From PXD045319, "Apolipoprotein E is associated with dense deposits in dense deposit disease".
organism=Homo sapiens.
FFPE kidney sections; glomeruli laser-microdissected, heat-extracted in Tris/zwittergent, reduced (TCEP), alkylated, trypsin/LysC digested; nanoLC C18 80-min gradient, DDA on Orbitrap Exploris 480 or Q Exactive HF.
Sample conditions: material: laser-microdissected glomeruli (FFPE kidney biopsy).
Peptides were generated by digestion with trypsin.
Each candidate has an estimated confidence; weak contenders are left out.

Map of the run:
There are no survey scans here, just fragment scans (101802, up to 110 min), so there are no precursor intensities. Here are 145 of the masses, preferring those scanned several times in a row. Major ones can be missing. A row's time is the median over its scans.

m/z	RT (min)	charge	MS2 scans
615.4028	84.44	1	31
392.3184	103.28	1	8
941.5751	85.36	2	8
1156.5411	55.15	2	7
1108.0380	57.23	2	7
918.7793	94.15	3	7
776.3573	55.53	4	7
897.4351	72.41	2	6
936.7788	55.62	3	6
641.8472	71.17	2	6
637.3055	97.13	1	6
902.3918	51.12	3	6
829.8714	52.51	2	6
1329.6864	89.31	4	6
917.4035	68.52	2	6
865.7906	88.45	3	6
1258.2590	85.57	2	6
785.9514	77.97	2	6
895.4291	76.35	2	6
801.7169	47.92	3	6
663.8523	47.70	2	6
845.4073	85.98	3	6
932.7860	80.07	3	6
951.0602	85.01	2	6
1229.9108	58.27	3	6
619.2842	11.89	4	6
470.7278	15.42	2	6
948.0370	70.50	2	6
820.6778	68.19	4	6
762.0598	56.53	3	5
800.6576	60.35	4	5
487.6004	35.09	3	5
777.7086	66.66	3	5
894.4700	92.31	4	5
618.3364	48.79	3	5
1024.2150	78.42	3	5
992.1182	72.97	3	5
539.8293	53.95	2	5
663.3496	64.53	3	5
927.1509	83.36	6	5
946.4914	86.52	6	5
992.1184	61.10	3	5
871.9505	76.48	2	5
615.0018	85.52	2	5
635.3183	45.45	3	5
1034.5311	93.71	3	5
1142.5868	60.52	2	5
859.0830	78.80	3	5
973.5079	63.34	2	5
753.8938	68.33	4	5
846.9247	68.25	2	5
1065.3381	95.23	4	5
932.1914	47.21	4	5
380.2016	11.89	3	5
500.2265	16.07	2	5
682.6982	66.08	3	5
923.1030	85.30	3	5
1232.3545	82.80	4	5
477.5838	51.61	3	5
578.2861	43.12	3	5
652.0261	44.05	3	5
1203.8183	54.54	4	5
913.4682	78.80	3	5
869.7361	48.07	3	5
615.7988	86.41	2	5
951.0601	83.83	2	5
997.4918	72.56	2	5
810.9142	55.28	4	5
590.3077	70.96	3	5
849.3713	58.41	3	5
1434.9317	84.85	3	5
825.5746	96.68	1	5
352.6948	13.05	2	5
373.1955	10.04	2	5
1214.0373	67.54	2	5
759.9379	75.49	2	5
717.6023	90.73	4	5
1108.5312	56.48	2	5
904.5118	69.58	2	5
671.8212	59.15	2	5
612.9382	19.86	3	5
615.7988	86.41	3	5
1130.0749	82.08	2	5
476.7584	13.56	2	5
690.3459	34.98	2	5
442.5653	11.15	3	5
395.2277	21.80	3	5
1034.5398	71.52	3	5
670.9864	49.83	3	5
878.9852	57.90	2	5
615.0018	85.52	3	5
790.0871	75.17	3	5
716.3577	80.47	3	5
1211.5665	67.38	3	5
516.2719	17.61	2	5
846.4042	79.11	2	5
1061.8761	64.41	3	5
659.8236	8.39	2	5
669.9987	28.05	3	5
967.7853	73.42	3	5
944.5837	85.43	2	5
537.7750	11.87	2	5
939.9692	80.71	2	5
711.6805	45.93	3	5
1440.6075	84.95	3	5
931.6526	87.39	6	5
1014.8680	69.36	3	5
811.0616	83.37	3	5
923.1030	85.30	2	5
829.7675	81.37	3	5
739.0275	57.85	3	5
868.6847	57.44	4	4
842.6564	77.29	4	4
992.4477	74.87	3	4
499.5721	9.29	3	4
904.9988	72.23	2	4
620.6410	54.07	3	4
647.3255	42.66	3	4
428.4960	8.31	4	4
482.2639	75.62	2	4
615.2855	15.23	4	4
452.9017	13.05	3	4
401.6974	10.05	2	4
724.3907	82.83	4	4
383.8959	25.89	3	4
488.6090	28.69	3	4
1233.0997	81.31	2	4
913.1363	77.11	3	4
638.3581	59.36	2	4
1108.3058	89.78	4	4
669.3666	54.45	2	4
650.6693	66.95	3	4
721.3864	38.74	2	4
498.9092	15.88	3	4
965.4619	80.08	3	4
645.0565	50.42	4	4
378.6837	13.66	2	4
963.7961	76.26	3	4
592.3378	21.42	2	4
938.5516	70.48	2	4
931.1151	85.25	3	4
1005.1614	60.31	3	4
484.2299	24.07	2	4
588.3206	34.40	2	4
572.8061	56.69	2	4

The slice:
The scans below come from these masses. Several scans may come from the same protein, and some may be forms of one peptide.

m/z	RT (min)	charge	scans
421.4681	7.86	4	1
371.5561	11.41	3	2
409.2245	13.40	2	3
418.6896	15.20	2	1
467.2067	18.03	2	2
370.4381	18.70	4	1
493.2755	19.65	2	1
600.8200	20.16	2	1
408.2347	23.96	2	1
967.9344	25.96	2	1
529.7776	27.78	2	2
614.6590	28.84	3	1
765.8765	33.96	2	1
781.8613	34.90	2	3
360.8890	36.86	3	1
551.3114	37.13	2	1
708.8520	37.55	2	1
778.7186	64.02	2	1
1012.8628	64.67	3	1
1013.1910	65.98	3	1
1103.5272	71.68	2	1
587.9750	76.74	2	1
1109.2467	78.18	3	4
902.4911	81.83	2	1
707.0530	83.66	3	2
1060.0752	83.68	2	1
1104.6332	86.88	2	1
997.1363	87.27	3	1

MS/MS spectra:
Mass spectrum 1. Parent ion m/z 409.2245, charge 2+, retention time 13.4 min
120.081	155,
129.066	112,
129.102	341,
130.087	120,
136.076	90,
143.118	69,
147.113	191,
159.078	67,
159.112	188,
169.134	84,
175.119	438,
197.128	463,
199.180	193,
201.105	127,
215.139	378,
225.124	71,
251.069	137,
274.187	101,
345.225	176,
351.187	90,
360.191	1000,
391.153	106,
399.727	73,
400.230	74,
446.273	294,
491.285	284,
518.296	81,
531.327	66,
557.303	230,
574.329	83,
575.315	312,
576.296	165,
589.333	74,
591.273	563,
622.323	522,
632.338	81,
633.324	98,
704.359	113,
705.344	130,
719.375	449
Identified fragments: {"175.119": "y1", "215.139": "a2", "575.315": "y5", "446.273": "y4", "557.303": "y5-H2O", "274.187": "y2", "225.124": "b2-H2O"}
First choice: ELEATVR [likely]
Protein: Xin actin-binding repeat-containing protein 1 (XIRP1, Q702N8), if the peptide is right

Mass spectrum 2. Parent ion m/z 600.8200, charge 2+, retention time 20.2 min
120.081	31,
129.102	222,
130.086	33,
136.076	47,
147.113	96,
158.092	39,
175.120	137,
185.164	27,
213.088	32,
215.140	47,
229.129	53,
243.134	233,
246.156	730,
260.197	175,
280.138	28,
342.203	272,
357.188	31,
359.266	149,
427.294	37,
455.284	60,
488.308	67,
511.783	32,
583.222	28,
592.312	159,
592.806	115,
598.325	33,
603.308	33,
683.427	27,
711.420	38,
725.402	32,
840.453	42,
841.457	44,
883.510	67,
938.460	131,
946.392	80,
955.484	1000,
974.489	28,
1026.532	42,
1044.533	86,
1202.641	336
Identified fragments: {"955.484": "b8", "246.156": "y2", "243.134": "int(LQ(deam))", "592.312": "prec-NH3²⁺", "175.120": "y1", "938.460": "b8-NH3", "1044.533": "y9", "229.129": "y2-NH3", "215.140": "int(LQ(deam)-CO)", "841.457": "b7 iso1", "840.453": "b7", "1026.532": "b9", "158.092": "y1-NH3", "711.420": "b6", "598.325": "b5", "603.308": "y5", "357.188": "b3"}
First choice: RAEQLLQ(deam)DAR [near certain]
Protein: Laminin subunit beta-2 (LAMB2, P55268)

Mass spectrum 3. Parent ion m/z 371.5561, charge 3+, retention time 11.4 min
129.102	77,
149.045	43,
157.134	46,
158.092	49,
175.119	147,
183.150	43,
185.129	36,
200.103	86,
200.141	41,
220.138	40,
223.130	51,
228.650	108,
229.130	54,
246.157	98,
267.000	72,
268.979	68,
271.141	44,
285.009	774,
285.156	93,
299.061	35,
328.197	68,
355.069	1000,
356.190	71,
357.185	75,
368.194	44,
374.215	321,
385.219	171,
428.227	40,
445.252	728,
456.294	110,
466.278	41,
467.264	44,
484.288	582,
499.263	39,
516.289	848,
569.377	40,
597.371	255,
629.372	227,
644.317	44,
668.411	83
Identified fragments: {"516.289": "y5", "445.252": "y4", "484.288": "b5", "374.215": "y3", "597.371": "b6", "629.372": "y6", "385.219": "b4", "175.119": "y1", "456.294": "a5", "246.157": "y2", "285.156": "int(QGV)", "200.103": "int(AQ)", "668.411": "b7", "357.185": "y3-NH3", "356.190": "int(AQGV)", "328.197": "b3", "229.130": "y2-NH3", "223.130": "y4²⁺", "158.092": "y1-NH3", "157.134": "int(LA-CO)", "271.141": "int(AAQ)", "368.194": "b4-NH3", "467.264": "b5-NH3", "200.141": "b2", "466.278": "b5-H2O", "569.377": "a6", "428.227": "y4-NH3", "499.263": "y5-NH3", "185.129": "int(LA)"}
First choice: KAQGVLAAQAR [near certain]
Protein: Laminin subunit beta-2 (LAMB2, P55268)

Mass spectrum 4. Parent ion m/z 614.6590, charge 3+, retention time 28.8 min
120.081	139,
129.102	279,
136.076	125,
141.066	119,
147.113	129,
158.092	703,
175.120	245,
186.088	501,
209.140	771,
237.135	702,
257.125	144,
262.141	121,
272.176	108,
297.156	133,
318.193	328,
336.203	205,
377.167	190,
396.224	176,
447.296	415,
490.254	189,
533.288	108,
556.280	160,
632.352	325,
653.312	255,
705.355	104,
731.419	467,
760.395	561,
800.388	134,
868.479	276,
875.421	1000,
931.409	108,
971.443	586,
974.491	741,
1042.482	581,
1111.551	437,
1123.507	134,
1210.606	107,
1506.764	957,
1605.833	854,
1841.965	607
Identified fragments: {"875.421": "y9", "1506.764": "y15", "1605.833": "y16", "209.140": "a2", "974.491": "y10", "158.092": "y1-NH3", "237.135": "b2", "1841.965": "prec", "760.395": "y8", "186.088": "int(GGA)", "731.419": "b7", "1111.551": "y11", "318.193": "b3-H2O", "632.352": "b6", "868.479": "b8", "175.120": "y1", "336.203": "b3", "396.224": "int(VPAQ)", "556.280": "y11²⁺", "297.156": "int(PAQ)", "1210.606": "y12", "705.355": "y14²⁺"}
First choice: HVVPAQVHVN(deam)GGALASER [near certain]
Protein: Tensin-1 (TNS1, Q9HBL0)

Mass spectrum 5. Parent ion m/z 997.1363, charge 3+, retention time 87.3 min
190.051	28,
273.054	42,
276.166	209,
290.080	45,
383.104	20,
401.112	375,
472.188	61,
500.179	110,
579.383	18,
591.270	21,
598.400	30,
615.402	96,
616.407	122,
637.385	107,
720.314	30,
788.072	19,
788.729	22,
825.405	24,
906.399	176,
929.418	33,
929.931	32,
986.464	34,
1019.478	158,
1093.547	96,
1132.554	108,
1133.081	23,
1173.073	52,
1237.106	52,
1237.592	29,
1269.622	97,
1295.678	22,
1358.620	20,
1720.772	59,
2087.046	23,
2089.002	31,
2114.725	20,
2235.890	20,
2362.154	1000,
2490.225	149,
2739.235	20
Identified fragments: {"2362.154": "y19", "401.112": "b3", "276.166": "y2", "906.399": "y7", "1019.478": "y8", "2490.225": "y20", "500.179": "b4", "1132.554": "y9", "1269.622": "y10", "472.188": "a4", "1720.772": "b14", "1173.073": "y19-NH3²⁺", "1237.106": "y20-NH3²⁺", "290.080": "b2", "929.418": "b15²⁺", "720.314": "y6", "591.270": "y5", "383.104": "b3-H2O"}
First choice: C(cam)EQ(-nh3)VQPGYFRPFLDHLIWEAEDTR [toss-up]
Protein: Laminin subunit beta-2 (LAMB2, P55268), if the peptide is right

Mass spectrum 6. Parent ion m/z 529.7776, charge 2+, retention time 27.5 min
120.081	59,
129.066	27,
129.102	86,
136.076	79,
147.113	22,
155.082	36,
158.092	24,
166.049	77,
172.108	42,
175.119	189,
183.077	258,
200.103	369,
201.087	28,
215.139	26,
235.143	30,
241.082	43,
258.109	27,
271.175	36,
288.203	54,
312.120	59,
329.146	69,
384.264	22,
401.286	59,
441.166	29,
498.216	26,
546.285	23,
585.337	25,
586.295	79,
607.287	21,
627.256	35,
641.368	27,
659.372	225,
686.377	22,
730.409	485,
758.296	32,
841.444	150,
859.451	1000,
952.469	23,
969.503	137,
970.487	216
Identified fragments: {"859.451": "y7", "730.409": "y6", "200.103": "b2", "183.077": "b2-NH3", "659.372": "y5", "970.487": "y8-NH3", "175.119": "y1", "841.444": "y7-H2O", "969.503": "y8-H2O", "329.146": "b3", "312.120": "b3-NH3", "401.286": "y3", "288.203": "y2", "172.108": "a2", "271.175": "y2-NH3", "201.087": "int(EA)", "641.368": "y5-H2O", "258.109": "int(QE)", "158.092": "y1-NH3", "384.264": "y3-NH3"}
First choice: AQEAEQ(deam)LLR [near certain]
Protein: Laminin subunit beta-2 (LAMB2, P55268)

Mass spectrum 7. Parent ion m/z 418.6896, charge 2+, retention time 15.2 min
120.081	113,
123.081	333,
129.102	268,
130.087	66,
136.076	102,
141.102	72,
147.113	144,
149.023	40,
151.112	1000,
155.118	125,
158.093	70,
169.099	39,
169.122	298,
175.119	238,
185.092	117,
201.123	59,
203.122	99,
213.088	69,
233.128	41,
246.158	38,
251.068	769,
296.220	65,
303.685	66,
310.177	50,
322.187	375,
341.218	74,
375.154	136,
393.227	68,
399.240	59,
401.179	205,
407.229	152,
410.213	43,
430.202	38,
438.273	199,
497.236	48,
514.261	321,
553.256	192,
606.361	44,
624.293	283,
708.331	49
Identified fragments: {"624.293": "y5", "175.119": "y1", "553.256": "y4", "185.092": "a2", "120.081": "immonium F", "158.093": "y1-NH3", "213.088": "b2", "393.227": "y3", "246.158": "y2"}
First choice: DPAC(cam)FAR [near certain]
Protein: Somatomedin-B and thrombospondin type-1 domain-containing protein (SBSPON, Q8IVN8)

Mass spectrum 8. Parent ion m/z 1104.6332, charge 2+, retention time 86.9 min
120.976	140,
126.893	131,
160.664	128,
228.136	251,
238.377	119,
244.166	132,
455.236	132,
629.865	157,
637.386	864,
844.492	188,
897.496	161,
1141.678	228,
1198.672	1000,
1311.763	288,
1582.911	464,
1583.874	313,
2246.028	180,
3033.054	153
Identified fragments: {"1198.672": "y12", "1582.911": "y16", "1311.763": "y13", "228.136": "b2", "1141.678": "y11", "844.492": "y8", "897.496": "b9"}
First choice: VQITAIGDVLGPSIN(deam)GLASLIR [likely]
Protein: CD109 antigen (CD109, Q6YHK3), if the peptide is right

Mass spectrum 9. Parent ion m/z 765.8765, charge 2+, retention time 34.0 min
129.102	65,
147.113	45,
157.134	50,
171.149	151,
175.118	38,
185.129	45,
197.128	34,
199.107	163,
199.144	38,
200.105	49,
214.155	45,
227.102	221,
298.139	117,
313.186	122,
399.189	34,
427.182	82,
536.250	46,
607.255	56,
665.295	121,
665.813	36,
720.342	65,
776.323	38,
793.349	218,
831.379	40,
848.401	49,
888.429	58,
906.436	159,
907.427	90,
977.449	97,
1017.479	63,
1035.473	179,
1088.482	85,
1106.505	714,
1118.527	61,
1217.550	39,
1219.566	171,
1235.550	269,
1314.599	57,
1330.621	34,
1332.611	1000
Identified fragments: {"1332.611": "y11", "1106.505": "y9", "1235.550": "y10", "227.102": "int(PE)", "793.349": "y6", "1035.473": "y8", "199.107": "int(PE-CO)", "906.436": "y7", "171.149": "a2", "665.295": "y5", "298.139": "int(PEA)", "427.182": "int(PEAE)", "1017.479": "y8-H2O", "888.429": "y7-H2O", "1314.599": "y11-H2O", "536.250": "y4", "1217.550": "y10-H2O", "175.118": "y1", "776.323": "y6-NH3", "199.144": "b2", "197.128": "int(VP)"}
First choice: VVPEAELQEETMR [near certain]
Protein: Enoyl-CoA hydratase domain-containing protein 3, mitochondrial (ECHDC3, Q96DC8)

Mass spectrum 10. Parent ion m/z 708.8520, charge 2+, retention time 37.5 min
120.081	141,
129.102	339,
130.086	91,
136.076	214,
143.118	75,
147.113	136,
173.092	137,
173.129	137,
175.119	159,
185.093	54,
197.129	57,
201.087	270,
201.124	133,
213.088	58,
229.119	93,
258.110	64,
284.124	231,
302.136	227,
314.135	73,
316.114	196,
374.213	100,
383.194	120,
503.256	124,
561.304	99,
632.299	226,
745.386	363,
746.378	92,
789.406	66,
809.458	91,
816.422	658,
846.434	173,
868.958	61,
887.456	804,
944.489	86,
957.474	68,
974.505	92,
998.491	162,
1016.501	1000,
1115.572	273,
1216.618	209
Identified fragments: {"1016.501": "y9", "887.456": "y8", "816.422": "y7", "745.386": "y6", "1115.572": "y10", "201.087": "b2", "284.124": "b3-H2O", "302.136": "b3", "632.299": "y5", "1216.618": "y11", "998.491": "y9-H2O", "175.119": "y1", "173.092": "a2", "173.129": "int(TV-CO)", "201.124": "int(TV)", "503.256": "y4", "383.194": "b4-H2O", "374.213": "y3", "229.119": "int(VQ(deam))"}
First choice: AETVQ(deam)AALEEAQR [near certain]
Protein: Laminin subunit beta-2 (LAMB2, P55268)

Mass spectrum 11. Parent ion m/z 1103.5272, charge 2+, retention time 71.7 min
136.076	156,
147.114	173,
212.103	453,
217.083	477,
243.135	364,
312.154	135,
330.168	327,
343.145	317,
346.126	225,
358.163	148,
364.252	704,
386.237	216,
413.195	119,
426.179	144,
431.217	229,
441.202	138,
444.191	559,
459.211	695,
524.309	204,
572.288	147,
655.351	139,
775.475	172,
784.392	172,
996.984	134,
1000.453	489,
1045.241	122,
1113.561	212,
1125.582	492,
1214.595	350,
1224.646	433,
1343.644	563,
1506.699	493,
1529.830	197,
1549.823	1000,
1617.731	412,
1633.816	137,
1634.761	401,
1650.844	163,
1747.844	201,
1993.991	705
Identified fragments: {"459.211": "b4", "1343.644": "y11", "1506.699": "y12", "1000.453": "y8", "217.083": "b2", "1617.731": "y13-NH3", "1634.761": "y13", "243.135": "int(LE)", "1214.595": "y10", "330.168": "b3", "431.217": "a4", "346.126": "int(SEE)", "1113.561": "y9", "524.309": "y4", "1747.844": "y14", "147.114": "y1", "784.392": "y6", "136.076": "immonium Y", "358.163": "int(DLE)", "572.288": "b5", "655.351": "y5", "441.202": "b4-H2O", "312.154": "b3-H2O"}
First choice: TDLEIQYETLSEEMTYLK [near certain]
Protein: Keratin, type I cytoskeletal 25 (KRT25, Q7Z3Z0) (or a close relative), a common contaminant

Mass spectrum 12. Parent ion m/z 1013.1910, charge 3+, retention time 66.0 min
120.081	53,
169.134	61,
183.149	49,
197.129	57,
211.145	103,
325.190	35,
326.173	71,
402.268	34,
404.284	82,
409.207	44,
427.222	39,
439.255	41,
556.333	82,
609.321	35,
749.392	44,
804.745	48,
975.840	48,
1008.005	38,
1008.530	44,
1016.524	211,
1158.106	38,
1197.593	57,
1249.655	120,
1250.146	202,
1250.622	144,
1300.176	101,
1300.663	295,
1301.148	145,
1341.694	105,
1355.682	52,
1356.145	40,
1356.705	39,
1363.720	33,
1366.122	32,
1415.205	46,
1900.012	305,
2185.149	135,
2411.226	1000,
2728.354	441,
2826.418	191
Identified fragments: {"2411.226": "y24", "2728.354": "y27", "1900.012": "y19", "1016.524": "y10", "1250.146": "y25²⁺ iso1", "2185.149": "y22", "1249.655": "y25²⁺", "1341.694": "y13", "211.145": "b2", "1300.176": "y26²⁺", "556.333": "y5", "326.173": "int(PVQ(deam))", "169.134": "int(PV-CO)", "197.129": "int(PV)", "1197.593": "y24-NH3²⁺", "120.081": "immonium F", "1355.682": "y27-H2O²⁺", "183.149": "a2", "749.392": "y15²⁺", "439.255": "b4", "427.222": "int(PVQ(deam)T)", "1008.005": "y20²⁺", "609.321": "b6-H2O"}
First choice: LPVQ(deam)TSPEGLDAAFIGVPLDTGTSNRPGAR [very likely]
Protein: Guanidino acid hydrolase, mitochondrial (AGMAT, Q9BSE5)

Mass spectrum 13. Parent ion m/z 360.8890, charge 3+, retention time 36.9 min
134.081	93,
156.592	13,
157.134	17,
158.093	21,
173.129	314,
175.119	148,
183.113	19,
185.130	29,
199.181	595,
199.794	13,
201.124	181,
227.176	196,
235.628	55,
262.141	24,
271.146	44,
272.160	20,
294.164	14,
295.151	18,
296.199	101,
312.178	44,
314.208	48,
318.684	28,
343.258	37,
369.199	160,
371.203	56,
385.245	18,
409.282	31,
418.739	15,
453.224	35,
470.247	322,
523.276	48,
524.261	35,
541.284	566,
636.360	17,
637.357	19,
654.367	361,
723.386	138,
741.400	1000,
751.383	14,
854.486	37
Identified fragments: {"741.400": "y7", "199.181": "a2", "541.284": "y5", "654.367": "y6", "470.247": "y4", "173.129": "int(IS-CO)", "227.176": "b2", "201.124": "int(IS)", "369.199": "y3", "175.119": "y1", "723.386": "y7-H2O", "296.199": "int(LIS-H2O)", "371.203": "y7²⁺", "235.628": "y4²⁺", "314.208": "int(LIS)", "523.276": "y5-H2O", "271.146": "y5²⁺", "312.178": "y2", "854.486": "y8", "524.261": "y5-NH3", "453.224": "y4-NH3", "409.282": "b4-H2O", "185.130": "int(LA)", "318.684": "y6-H2O²⁺", "262.141": "y5-H2O²⁺", "158.093": "y1-NH3", "272.160": "int(SLA)", "183.113": "int(IS-H2O)", "295.151": "y2-NH3", "385.245": "int(ISLA)", "157.134": "int(LA-CO)", "636.360": "y6-H2O", "418.739": "y8-H2O²⁺", "156.592": "y2²⁺"}
First choice: ILISLATGHR [near certain]
Protein: Annexin A6 (ANXA6, P08133)

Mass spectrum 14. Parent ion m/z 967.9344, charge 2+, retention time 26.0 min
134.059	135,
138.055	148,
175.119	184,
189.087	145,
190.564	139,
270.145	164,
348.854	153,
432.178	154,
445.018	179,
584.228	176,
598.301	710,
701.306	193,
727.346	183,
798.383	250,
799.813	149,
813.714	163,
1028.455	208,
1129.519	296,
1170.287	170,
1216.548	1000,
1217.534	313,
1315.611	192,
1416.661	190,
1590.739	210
Identified fragments: {"1216.548": "y10", "598.301": "y4", "1129.519": "y9", "798.383": "y6", "1590.739": "y14", "1028.455": "y8", "701.306": "b7-H2O", "1315.611": "y11", "1416.661": "y12", "175.119": "y1", "727.346": "y5", "432.178": "b4", "189.087": "a2"}
First choice: DTQSSTVSTTEAEPYYR [near certain]
Protein: Nephrin (NPHS1, O60500)

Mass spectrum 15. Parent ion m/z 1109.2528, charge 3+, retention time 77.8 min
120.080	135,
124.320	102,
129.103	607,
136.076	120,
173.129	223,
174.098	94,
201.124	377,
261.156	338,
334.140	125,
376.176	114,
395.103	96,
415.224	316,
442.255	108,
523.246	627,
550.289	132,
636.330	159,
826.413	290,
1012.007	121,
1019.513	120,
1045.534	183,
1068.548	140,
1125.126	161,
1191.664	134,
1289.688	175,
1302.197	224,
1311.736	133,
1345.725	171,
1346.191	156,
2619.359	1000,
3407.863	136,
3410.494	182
Identified fragments: {"523.246": "y4", "129.103": "y1-H2O", "201.124": "b2", "261.156": "y2", "1302.197": "y22-H2O²⁺", "173.129": "a2", "1345.725": "b23²⁺", "636.330": "y5", "1068.548": "b18²⁺", "120.080": "immonium F", "1012.007": "b17²⁺", "136.076": "immonium Y", "376.176": "y3"}
First choice: SIVNYKPKIDQLEGDH(cam)QLIQEALIFDNK [long shot]; alternatively SIVNYK(cam)PKIDQLEGDHQLIQEALIFDNK [long shot]; alternatively SIVNYKPK(cam)IDQLEGDHQLIQEALIFDNK [long shot]
Positional isomers that this scan does not fully resolve.
Protein: Alpha-actinin-1 (ACTN1, P12814), if the peptide is right

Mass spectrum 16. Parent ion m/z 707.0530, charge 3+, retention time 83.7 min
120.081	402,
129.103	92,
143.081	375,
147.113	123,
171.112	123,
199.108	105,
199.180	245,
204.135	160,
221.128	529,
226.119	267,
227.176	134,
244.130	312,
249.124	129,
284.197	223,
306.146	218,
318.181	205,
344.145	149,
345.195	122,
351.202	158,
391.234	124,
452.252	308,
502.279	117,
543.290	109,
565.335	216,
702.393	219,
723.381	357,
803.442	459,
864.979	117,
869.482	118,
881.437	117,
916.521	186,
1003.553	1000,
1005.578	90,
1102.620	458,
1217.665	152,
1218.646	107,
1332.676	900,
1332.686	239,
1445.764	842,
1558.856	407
Identified fragments: {"1003.553": "y9", "1332.676": "y12", "1445.764": "y13", "221.128": "int(TF-CO)", "803.442": "y7", "1102.620": "y10", "1558.856": "y14", "120.081": "immonium F", "143.081": "b2", "723.381": "y13²⁺", "244.130": "b3", "452.252": "y4", "226.119": "b3-H2O", "199.180": "int(LI-CO)", "284.197": "int(GLI)", "702.393": "y6", "306.146": "int(TFG)", "565.335": "y5", "318.181": "int(FGL)", "916.521": "y8", "204.135": "y2", "351.202": "y3", "1217.665": "y11", "344.145": "int(LDD)", "227.176": "int(LI)", "249.124": "int(TF)", "171.112": "int(GL)", "147.113": "y1", "502.279": "y9²⁺", "864.979": "y16²⁺", "543.290": "b6-H2O", "129.103": "y1-H2O"}
First choice: AATFGLILDDVSLTHLTFGK [near certain]
Protein: Prohibitin 1 (PHB1, P35232)

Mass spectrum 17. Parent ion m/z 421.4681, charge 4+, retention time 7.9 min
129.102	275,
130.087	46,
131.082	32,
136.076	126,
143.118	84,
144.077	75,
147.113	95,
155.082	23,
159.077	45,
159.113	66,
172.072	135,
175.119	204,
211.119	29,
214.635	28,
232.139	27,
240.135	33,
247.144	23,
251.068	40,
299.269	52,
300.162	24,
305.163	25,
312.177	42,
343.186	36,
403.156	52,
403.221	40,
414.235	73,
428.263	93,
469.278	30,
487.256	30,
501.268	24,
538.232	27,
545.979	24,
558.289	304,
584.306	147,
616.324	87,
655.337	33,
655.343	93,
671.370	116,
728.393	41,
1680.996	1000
Identified fragments: {"558.289": "y5", "129.102": "y1-H2O", "671.370": "y6", "147.113": "y1", "130.087": "y1-NH3", "728.393": "y7", "487.256": "y4"}
First choice: HADALAAFASGLAQDPK [very likely]
Protein: Tetratricopeptide repeat protein 28 (TTC28, Q96AY4)

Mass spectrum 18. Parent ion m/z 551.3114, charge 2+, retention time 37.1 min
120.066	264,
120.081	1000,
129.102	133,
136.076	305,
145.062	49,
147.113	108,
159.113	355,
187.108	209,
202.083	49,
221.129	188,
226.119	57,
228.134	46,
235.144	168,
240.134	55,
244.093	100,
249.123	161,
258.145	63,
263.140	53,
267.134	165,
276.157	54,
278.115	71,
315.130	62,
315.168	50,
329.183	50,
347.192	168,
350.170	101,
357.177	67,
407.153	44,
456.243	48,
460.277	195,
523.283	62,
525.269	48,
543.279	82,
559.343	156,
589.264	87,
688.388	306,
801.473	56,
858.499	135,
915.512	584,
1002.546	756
Identified fragments: {"1002.546": "y10", "915.512": "y9", "159.113": "a2", "688.388": "y6", "187.108": "b2", "460.277": "y4", "347.192": "y3", "559.343": "y5", "858.499": "y8", "129.102": "y1-H2O", "147.113": "y1", "543.279": "b6", "357.177": "int(GGLE)", "258.145": "y2-H2O", "226.119": "b3-H2O", "801.473": "y7", "276.157": "y2", "329.183": "y3-H2O", "315.168": "int(SGGL)", "145.062": "int(SG)", "202.083": "int(SGG)", "525.269": "b6-H2O", "228.134": "int(GGL)"}
First choice: VSGGLEVLAEK [near certain]
Protein: Acidic leucine-rich nuclear phosphoprotein 32 family member A (ANP32A, P39687) (or a close relative)

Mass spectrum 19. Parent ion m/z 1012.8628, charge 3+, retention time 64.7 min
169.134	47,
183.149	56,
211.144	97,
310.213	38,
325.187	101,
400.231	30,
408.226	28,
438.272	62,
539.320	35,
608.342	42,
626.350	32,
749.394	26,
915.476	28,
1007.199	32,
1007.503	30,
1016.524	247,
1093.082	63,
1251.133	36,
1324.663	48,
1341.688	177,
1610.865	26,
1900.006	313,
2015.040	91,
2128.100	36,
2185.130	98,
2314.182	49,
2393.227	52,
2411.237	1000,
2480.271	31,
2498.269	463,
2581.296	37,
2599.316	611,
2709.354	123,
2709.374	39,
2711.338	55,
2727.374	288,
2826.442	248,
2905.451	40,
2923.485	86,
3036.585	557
Relative to scan 12, this peptide measures about 0.98 Da lighter. Recurring here: scan 12's b2, y10, y13, y15²⁺, y19, y22 and y24. Moved by the same mass: that scan's b4 to 438.272, y27 to 2727.374.
Identified fragments: {"2411.237": "y24", "2599.316": "y26", "3036.585": "prec", "2498.269": "y25", "1900.006": "y19", "2727.374": "y27", "2826.442": "y28", "1016.524": "y10", "1341.688": "y13", "2709.354": "y27-H2O", "325.187": "int(PVQ)", "2185.130": "y22", "211.144": "b2", "2015.040": "y20", "2923.485": "y29", "1093.082": "y22²⁺", "438.272": "b4", "183.149": "a2", "2393.227": "y24-H2O", "2314.182": "y23", "1324.663": "y13-NH3", "608.342": "b6-H2O", "310.213": "b3", "2581.296": "y26-H2O", "2128.100": "y21", "539.320": "b5", "626.350": "b6", "2480.271": "y25-H2O", "400.231": "y4", "915.476": "y9", "749.394": "y15²⁺", "1610.865": "y16"}
First choice: LPVQTSPEGLDAAFIGVPLDTGTSNRPGAR [near certain]
Protein: Guanidino acid hydrolase, mitochondrial (AGMAT, Q9BSE5)

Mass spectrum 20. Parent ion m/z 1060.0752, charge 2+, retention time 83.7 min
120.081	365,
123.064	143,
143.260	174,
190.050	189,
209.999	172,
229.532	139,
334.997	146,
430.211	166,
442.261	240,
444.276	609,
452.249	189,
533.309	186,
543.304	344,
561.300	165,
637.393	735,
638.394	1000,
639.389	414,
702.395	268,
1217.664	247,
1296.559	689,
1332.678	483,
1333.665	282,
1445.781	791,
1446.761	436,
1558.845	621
Same neutral mass as scan 16, in a different charge state and at about the same time. Shared peaks include that scan's y4, y6, y11, y12, y13 and y14.
Identified fragments: {"1445.781": "y13", "1558.845": "y14", "1332.678": "y12", "120.081": "immonium F", "543.304": "y10-NH3²⁺", "702.395": "y6", "1217.664": "y11", "452.249": "y4", "533.309": "a6", "430.211": "b5-H2O", "561.300": "b6"}
First choice: AATFGLILDDVSLTHLTFGK [very likely]
Protein: Prohibitin 1 (PHB1, P35232)

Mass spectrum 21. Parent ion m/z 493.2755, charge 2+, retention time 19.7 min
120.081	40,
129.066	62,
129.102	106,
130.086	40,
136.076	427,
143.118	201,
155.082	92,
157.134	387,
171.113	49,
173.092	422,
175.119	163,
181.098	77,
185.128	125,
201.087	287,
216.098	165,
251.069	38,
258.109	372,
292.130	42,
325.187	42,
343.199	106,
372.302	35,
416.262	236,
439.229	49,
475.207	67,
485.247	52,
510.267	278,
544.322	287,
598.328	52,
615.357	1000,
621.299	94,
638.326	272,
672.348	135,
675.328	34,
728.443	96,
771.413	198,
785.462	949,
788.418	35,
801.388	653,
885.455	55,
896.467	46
Identified fragments: {"615.357": "y6", "785.462": "y8", "173.092": "a2", "157.134": "int(IA-CO)", "258.109": "b3", "201.087": "b2", "544.322": "y5", "416.262": "y4", "143.118": "int(GI-CO)", "175.119": "y1", "185.128": "int(IA)", "728.443": "y7", "129.066": "int(GA)", "598.328": "y6-NH3", "171.113": "int(GI)"}
First choice: AQ(deam)GIAQGAIR [near certain]
Protein: Laminin subunit beta-2 (LAMB2, P55268)

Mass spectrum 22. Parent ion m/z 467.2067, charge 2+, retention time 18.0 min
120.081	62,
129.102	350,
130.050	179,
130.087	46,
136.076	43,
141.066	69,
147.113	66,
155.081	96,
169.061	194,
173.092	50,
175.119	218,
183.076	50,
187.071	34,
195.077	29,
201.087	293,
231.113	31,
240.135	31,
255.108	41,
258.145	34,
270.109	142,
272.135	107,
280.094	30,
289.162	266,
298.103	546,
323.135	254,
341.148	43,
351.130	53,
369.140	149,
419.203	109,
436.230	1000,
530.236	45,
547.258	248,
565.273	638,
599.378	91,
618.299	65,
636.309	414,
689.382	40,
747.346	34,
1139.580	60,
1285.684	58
Identified fragments: {"436.230": "y3", "565.273": "y4", "298.103": "b3", "636.309": "y5", "201.087": "int(EA)", "289.162": "y2", "547.258": "y4-H2O", "175.119": "y1", "169.061": "b2", "369.140": "b4", "270.109": "a3", "419.203": "y3-NH3", "272.135": "y2-NH3", "141.066": "a2", "618.299": "y5-H2O", "120.081": "immonium F", "351.130": "b4-H2O", "173.092": "int(EA-CO)", "183.076": "int(EA-H2O)", "341.148": "a4", "747.346": "y6-H2O", "187.071": "int(GE)", "280.094": "b3-H2O"}
First choice: (pyro)-QGEAEFNR [near certain]
Protein: Alpha-actinin-4 (ACTN4, O43707)

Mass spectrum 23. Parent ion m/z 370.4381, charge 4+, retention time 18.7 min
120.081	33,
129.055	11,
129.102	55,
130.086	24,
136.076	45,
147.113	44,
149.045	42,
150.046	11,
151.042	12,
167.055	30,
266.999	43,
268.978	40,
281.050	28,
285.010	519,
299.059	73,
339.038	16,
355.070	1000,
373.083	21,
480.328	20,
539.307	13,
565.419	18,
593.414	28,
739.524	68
Identified fragments: {"129.102": "y1-H2O", "136.076": "immonium Y", "147.113": "y1", "130.086": "y1-NH3"}
First choice: MTNYDVEHTIKK [toss-up]
Protein: Annexin A6 (ANXA6, P08133), if the peptide is right

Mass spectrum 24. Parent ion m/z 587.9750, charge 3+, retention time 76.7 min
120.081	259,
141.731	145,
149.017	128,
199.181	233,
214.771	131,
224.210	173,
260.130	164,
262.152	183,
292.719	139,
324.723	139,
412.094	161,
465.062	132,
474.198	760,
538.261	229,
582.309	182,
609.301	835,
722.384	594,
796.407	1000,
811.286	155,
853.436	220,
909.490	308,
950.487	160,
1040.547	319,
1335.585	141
Identified fragments: {"796.407": "b7", "609.301": "y5", "722.384": "y6", "1040.547": "b9", "909.490": "b8", "120.081": "immonium F", "538.261": "y4", "853.436": "y7", "262.152": "y2", "582.309": "b5"}
First choice: RPAAWVDLMIAFESR [near certain]
Protein: Heat shock 70 kDa protein 12A (HSPA12A, O43301)

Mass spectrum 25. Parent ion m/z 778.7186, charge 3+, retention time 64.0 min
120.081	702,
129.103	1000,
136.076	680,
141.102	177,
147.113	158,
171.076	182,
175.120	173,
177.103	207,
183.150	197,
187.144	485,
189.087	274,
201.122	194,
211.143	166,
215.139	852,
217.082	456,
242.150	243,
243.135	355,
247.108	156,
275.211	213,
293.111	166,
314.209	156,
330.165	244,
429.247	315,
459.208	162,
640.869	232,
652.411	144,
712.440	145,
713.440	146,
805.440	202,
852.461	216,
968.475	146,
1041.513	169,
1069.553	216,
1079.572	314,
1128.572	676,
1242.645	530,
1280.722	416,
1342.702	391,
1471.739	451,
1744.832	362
Against scan 11, the neutral mass is about 128.09 Da heavier. The peaks in common include scan 11's b2, b3, b4 and y1. Moved by the same mass: scan 11's y4 to 652.411 (y5 here), y8 to 1128.572 (y9 here), y10 to 1342.702 (y11 here), y11 to 1471.739 (y12 here).
Identified fragments: {"129.103": "y1-H2O", "136.076": "immonium Y", "1128.572": "y9", "217.082": "b2", "1471.739": "y12", "1342.702": "y11", "1744.832": "y14-H2O", "189.087": "a2", "330.165": "b3", "275.211": "y2", "1041.513": "y8", "459.208": "b4", "147.113": "y1", "652.411": "y5"}
First choice: TDLEIQYETLSEEMTYLKK [near certain]
Protein: Keratin, type I cytoskeletal 25 (KRT25, Q7Z3Z0) (or a close relative), a common contaminant

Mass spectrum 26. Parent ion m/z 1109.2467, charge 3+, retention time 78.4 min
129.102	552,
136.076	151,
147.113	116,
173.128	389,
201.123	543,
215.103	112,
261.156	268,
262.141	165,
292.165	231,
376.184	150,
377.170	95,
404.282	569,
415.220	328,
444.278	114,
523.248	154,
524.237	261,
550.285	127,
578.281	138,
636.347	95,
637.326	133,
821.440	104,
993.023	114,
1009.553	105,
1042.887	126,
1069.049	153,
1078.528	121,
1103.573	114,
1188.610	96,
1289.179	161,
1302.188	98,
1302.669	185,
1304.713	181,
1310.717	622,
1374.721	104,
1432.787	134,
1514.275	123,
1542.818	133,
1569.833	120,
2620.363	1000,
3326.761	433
Identified fragments: {"2620.363": "y22", "129.102": "y1-H2O", "201.123": "b2", "173.128": "a2", "415.220": "b4", "524.237": "y4", "292.165": "int(YK)", "1304.713": "y11", "262.141": "y2", "136.076": "immonium Y", "376.184": "int(IFD)", "578.281": "b5", "1432.787": "y12", "637.326": "y5", "550.285": "a5", "1078.528": "y9", "1569.833": "y13", "147.113": "y1", "1103.573": "prec-NH3³⁺", "215.103": "int(VD)", "821.440": "y7", "1374.721": "y23²⁺", "1302.188": "y22-NH3²⁺", "377.170": "y3"}
First choice: SIVDYKPNLDLLEQQHQLIQEALIFDN(deam)K [very likely]
Protein: Alpha-actinin-4 (ACTN4, O43707)

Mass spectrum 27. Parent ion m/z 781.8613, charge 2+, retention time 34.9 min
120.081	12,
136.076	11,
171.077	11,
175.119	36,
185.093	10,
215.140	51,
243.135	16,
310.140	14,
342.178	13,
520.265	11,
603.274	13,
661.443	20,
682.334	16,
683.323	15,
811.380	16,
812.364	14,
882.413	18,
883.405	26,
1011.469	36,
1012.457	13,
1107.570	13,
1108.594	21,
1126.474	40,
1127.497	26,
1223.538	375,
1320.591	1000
Identified fragments: {"1320.591": "y11", "1223.538": "y10", "215.140": "a2", "1126.474": "y9", "175.119": "y1", "1011.469": "y8", "882.413": "y7", "243.135": "b2", "682.334": "y5", "811.380": "y6", "310.140": "int(PPD)", "603.274": "y10-H2O²⁺", "136.076": "immonium Y"}
First choice: ELPPDQ(deam)AEYC(cam)IAR [very likely]
Protein: Alpha-actinin-4 (ACTN4, O43707) (or a close relative)

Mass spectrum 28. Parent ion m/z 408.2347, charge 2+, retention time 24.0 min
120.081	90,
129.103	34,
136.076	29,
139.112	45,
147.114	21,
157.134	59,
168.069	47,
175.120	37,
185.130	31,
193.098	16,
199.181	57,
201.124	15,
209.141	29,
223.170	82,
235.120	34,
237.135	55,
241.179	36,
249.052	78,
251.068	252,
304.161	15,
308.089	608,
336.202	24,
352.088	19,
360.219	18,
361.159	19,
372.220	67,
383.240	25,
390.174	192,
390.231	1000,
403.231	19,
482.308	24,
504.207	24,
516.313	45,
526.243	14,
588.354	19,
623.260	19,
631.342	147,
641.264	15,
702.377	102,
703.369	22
Identified fragments: {"631.342": "y5", "702.377": "y6", "157.134": "a2", "516.313": "y4", "175.120": "y1", "185.130": "b2", "403.231": "y3", "304.161": "y2"}
First choice: LADLVER [very likely]

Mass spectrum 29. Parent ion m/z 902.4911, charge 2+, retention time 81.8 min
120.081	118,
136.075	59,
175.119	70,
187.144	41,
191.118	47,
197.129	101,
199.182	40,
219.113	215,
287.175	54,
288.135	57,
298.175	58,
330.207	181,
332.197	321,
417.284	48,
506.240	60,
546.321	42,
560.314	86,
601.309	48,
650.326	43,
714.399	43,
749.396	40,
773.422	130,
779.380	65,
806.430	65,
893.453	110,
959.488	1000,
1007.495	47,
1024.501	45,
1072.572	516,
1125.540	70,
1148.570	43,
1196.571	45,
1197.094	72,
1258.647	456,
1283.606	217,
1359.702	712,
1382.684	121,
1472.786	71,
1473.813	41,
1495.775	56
Identified fragments: {"959.488": "y9", "1359.702": "y12", "1072.572": "y10", "1258.647": "y11", "332.197": "b3", "219.113": "b2", "773.422": "y7", "120.081": "immonium F", "560.314": "y5", "1472.786": "y13", "175.119": "y1", "288.135": "int(TW)", "191.118": "a2", "714.399": "b6-H2O", "546.321": "b5"}
First choice: FALITWIGENVSGLQR [near certain]
Protein: Coactosin-like protein (COTL1, Q14019)
Probable co-eluting peptide: LTTPTYGDLNHLVSATMSGVTTC(cam)LR (3+, m/z 903.45): y5 650.326, y6 749.396, y8 893.453, y10 1125.540, y11 1196.571, y12 1283.606

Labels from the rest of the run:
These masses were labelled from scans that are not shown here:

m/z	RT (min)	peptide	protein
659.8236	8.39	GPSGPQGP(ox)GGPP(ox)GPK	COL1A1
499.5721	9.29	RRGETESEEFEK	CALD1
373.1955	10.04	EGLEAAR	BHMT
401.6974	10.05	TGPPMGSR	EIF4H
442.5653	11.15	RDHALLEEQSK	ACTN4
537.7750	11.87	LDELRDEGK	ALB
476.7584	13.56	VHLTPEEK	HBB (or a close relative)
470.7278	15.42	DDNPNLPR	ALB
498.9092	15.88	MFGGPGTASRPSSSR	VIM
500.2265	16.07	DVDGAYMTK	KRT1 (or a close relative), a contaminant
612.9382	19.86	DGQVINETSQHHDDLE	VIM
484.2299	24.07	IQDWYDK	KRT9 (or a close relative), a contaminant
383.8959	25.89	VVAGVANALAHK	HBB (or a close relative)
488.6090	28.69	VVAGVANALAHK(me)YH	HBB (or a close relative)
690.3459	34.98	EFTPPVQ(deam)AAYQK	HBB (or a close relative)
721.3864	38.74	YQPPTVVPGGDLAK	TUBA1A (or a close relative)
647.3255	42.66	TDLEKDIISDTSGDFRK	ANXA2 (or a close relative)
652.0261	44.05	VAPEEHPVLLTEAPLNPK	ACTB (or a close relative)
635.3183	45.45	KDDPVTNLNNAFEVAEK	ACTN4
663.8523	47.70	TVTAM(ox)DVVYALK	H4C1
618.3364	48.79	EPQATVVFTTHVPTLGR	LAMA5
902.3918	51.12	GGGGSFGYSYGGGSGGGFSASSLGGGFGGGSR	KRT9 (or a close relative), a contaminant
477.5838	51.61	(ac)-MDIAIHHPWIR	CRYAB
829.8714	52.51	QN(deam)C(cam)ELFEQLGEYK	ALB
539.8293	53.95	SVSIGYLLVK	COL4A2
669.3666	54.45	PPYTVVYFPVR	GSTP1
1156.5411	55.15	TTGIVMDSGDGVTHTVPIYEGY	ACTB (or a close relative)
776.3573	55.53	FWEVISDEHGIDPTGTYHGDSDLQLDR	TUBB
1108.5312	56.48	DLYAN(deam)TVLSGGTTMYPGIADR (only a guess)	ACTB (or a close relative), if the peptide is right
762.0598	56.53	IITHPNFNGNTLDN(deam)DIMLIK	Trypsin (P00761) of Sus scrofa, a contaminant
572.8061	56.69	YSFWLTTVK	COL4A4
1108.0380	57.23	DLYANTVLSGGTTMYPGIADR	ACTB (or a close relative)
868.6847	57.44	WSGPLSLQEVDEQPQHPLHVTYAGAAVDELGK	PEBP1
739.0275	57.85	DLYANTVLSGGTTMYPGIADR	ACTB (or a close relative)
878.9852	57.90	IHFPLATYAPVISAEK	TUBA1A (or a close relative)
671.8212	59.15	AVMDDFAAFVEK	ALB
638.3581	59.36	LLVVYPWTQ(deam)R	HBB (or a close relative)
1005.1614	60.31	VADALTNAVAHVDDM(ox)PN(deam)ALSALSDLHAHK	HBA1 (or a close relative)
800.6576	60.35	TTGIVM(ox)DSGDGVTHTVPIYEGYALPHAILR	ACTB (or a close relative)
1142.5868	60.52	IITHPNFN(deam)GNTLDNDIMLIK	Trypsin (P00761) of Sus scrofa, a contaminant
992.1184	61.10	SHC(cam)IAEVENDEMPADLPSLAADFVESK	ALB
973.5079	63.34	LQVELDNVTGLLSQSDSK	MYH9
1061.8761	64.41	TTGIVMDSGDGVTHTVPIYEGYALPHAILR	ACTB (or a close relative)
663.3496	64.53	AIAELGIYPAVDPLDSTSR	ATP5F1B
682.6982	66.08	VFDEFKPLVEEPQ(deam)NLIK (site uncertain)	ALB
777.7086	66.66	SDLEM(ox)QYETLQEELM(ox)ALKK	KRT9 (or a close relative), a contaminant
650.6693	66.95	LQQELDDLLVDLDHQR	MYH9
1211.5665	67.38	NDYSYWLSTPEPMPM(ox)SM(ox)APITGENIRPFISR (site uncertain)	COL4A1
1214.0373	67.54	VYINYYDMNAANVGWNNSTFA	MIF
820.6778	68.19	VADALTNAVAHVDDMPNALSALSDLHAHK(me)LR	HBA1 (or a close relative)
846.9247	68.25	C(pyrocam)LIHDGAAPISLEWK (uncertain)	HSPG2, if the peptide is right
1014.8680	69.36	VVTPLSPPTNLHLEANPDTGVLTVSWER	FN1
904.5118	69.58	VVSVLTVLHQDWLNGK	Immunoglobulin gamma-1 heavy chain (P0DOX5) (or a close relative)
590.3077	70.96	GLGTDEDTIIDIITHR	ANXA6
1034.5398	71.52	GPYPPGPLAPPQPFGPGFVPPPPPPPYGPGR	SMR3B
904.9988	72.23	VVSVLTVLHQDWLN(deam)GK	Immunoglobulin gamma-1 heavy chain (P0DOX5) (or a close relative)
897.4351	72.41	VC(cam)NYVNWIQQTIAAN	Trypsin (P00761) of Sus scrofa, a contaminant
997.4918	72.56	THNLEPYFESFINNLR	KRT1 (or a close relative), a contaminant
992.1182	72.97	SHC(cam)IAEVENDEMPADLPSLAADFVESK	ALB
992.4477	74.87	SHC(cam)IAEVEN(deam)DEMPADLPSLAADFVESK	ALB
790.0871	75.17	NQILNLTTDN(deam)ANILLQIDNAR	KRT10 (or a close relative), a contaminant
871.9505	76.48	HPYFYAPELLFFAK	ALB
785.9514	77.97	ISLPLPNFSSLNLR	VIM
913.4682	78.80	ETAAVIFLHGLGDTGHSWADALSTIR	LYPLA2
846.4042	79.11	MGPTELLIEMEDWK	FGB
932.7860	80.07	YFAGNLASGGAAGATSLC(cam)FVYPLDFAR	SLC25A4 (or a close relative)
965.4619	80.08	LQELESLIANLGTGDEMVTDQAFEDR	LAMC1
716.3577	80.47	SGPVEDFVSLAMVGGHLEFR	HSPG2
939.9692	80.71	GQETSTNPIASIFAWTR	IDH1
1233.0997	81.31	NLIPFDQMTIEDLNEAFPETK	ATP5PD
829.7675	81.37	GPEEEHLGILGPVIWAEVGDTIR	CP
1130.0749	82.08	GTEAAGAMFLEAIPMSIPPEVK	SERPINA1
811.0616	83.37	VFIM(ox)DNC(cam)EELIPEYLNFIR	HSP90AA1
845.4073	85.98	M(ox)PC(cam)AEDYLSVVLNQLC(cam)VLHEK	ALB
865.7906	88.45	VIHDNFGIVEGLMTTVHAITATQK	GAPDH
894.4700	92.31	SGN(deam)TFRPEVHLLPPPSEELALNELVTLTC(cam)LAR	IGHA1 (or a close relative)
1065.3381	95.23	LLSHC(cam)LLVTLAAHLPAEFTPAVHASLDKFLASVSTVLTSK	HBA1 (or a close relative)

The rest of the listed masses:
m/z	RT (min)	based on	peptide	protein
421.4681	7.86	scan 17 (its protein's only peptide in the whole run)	HADALAAFASGLAQDPK	TTC28 (rests on one peptide)
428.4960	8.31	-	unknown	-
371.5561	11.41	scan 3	KAQGVLAAQAR	LAMB2
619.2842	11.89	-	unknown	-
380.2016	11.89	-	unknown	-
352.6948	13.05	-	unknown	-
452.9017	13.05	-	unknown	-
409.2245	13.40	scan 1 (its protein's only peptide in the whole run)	ELEATVR (uncertain)	XIRP1, if the peptide is right (rests on one peptide)
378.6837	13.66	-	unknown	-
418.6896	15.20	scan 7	DPAC(cam)FAR	SBSPON
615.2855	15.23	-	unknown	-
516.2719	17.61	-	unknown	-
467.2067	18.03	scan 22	(pyro)-QGEAEFNR	ACTN4
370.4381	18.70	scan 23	MTNYDVEHTIKK (uncertain)	ANXA6, if the peptide is right
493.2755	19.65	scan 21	AQ(deam)GIAQGAIR	LAMB2
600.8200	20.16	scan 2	RAEQLLQ(deam)DAR	LAMB2
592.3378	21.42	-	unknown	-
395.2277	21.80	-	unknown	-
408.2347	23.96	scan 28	LADLVER	-
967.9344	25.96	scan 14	DTQSSTVSTTEAEPYYR	NPHS1
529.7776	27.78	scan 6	AQEAEQ(deam)LLR	LAMB2
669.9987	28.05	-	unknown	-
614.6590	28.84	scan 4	HVVPAQVHVN(deam)GGALASER	TNS1
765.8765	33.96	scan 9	VVPEAELQEETMR	ECHDC3
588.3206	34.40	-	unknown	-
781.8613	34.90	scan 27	ELPPDQ(deam)AEYC(cam)IAR	ACTN4 (or a close relative)
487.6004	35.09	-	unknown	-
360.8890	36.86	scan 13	ILISLATGHR	ANXA6
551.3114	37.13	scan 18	VSGGLEVLAEK	ANP32A (or a close relative)
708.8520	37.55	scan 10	AETVQ(deam)AALEEAQR	LAMB2
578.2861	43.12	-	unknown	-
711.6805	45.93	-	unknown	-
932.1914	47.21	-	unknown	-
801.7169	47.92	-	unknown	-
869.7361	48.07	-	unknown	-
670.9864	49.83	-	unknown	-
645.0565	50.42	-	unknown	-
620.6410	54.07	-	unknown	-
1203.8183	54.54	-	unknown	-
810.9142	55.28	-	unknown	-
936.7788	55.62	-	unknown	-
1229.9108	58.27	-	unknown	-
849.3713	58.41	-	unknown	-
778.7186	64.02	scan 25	TDLEIQYETLSEEMTYLKK	KRT25 (or a close relative), a contaminant
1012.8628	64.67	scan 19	LPVQTSPEGLDAAFIGVPLDTGTSNRPGAR	AGMAT
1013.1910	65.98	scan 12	LPVQ(deam)TSPEGLDAAFIGVPLDTGTSNRPGAR	AGMAT
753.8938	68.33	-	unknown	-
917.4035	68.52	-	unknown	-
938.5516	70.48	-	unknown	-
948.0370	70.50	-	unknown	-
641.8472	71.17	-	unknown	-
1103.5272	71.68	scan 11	TDLEIQYETLSEEMTYLK	KRT25 (or a close relative), a contaminant
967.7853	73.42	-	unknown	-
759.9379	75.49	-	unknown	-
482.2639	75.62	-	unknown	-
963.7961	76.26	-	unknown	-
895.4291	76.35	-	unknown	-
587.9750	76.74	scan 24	RPAAWVDLMIAFESR	HSPA12A
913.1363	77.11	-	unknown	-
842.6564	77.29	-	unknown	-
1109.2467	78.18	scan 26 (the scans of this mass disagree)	SIVDYKPNLDLLEQQHQLIQEALIFDN(deam)K	ACTN4
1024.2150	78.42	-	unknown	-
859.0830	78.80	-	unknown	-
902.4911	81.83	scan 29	FALITWIGENVSGLQR	COTL1
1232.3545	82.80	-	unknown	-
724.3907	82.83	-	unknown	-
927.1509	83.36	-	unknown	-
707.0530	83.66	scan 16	AATFGLILDDVSLTHLTFGK	PHB1
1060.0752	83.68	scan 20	AATFGLILDDVSLTHLTFGK	PHB1
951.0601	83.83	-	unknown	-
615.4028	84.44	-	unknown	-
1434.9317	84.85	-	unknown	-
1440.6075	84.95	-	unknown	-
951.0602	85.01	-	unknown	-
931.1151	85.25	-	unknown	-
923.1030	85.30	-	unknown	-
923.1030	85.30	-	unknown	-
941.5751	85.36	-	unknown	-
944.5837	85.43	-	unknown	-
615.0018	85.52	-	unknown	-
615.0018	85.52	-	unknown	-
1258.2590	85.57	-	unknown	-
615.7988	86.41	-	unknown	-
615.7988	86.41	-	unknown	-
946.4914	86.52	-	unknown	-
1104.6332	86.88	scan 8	VQITAIGDVLGPSIN(deam)GLASLIR (uncertain)	CD109, if the peptide is right
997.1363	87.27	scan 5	C(cam)EQ(-nh3)VQPGYFRPFLDHLIWEAEDTR (only a guess)	LAMB2, if the peptide is right
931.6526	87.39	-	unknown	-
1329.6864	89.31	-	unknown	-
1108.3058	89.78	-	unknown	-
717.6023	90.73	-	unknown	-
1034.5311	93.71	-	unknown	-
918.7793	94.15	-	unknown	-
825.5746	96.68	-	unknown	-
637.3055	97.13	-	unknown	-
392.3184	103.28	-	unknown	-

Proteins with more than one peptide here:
- Scans 2, 3, 6, 10 and 21: 5 peptides of Laminin subunit beta-2 (LAMB2, P55268). These scans cover residues 1582-1591, 1604-1626, 1695-1703 and 1720-1730 of its 1798 residues. Scan 5 may belong here too.
- Scans 11 and 25: 2 peptides of Keratin, type I cytoskeletal 25 (KRT25, Q7Z3Z0), a common contaminant. These scans cover residues 201-219 of its 450 residues.
- Scans 22, 26 and 27: 3 peptides of Alpha-actinin-4 (ACTN4, O43707). These scans cover residues 696-723, 806-813 and 870-882 of its 911 residues. 1 of the peptides could also come from a close relative.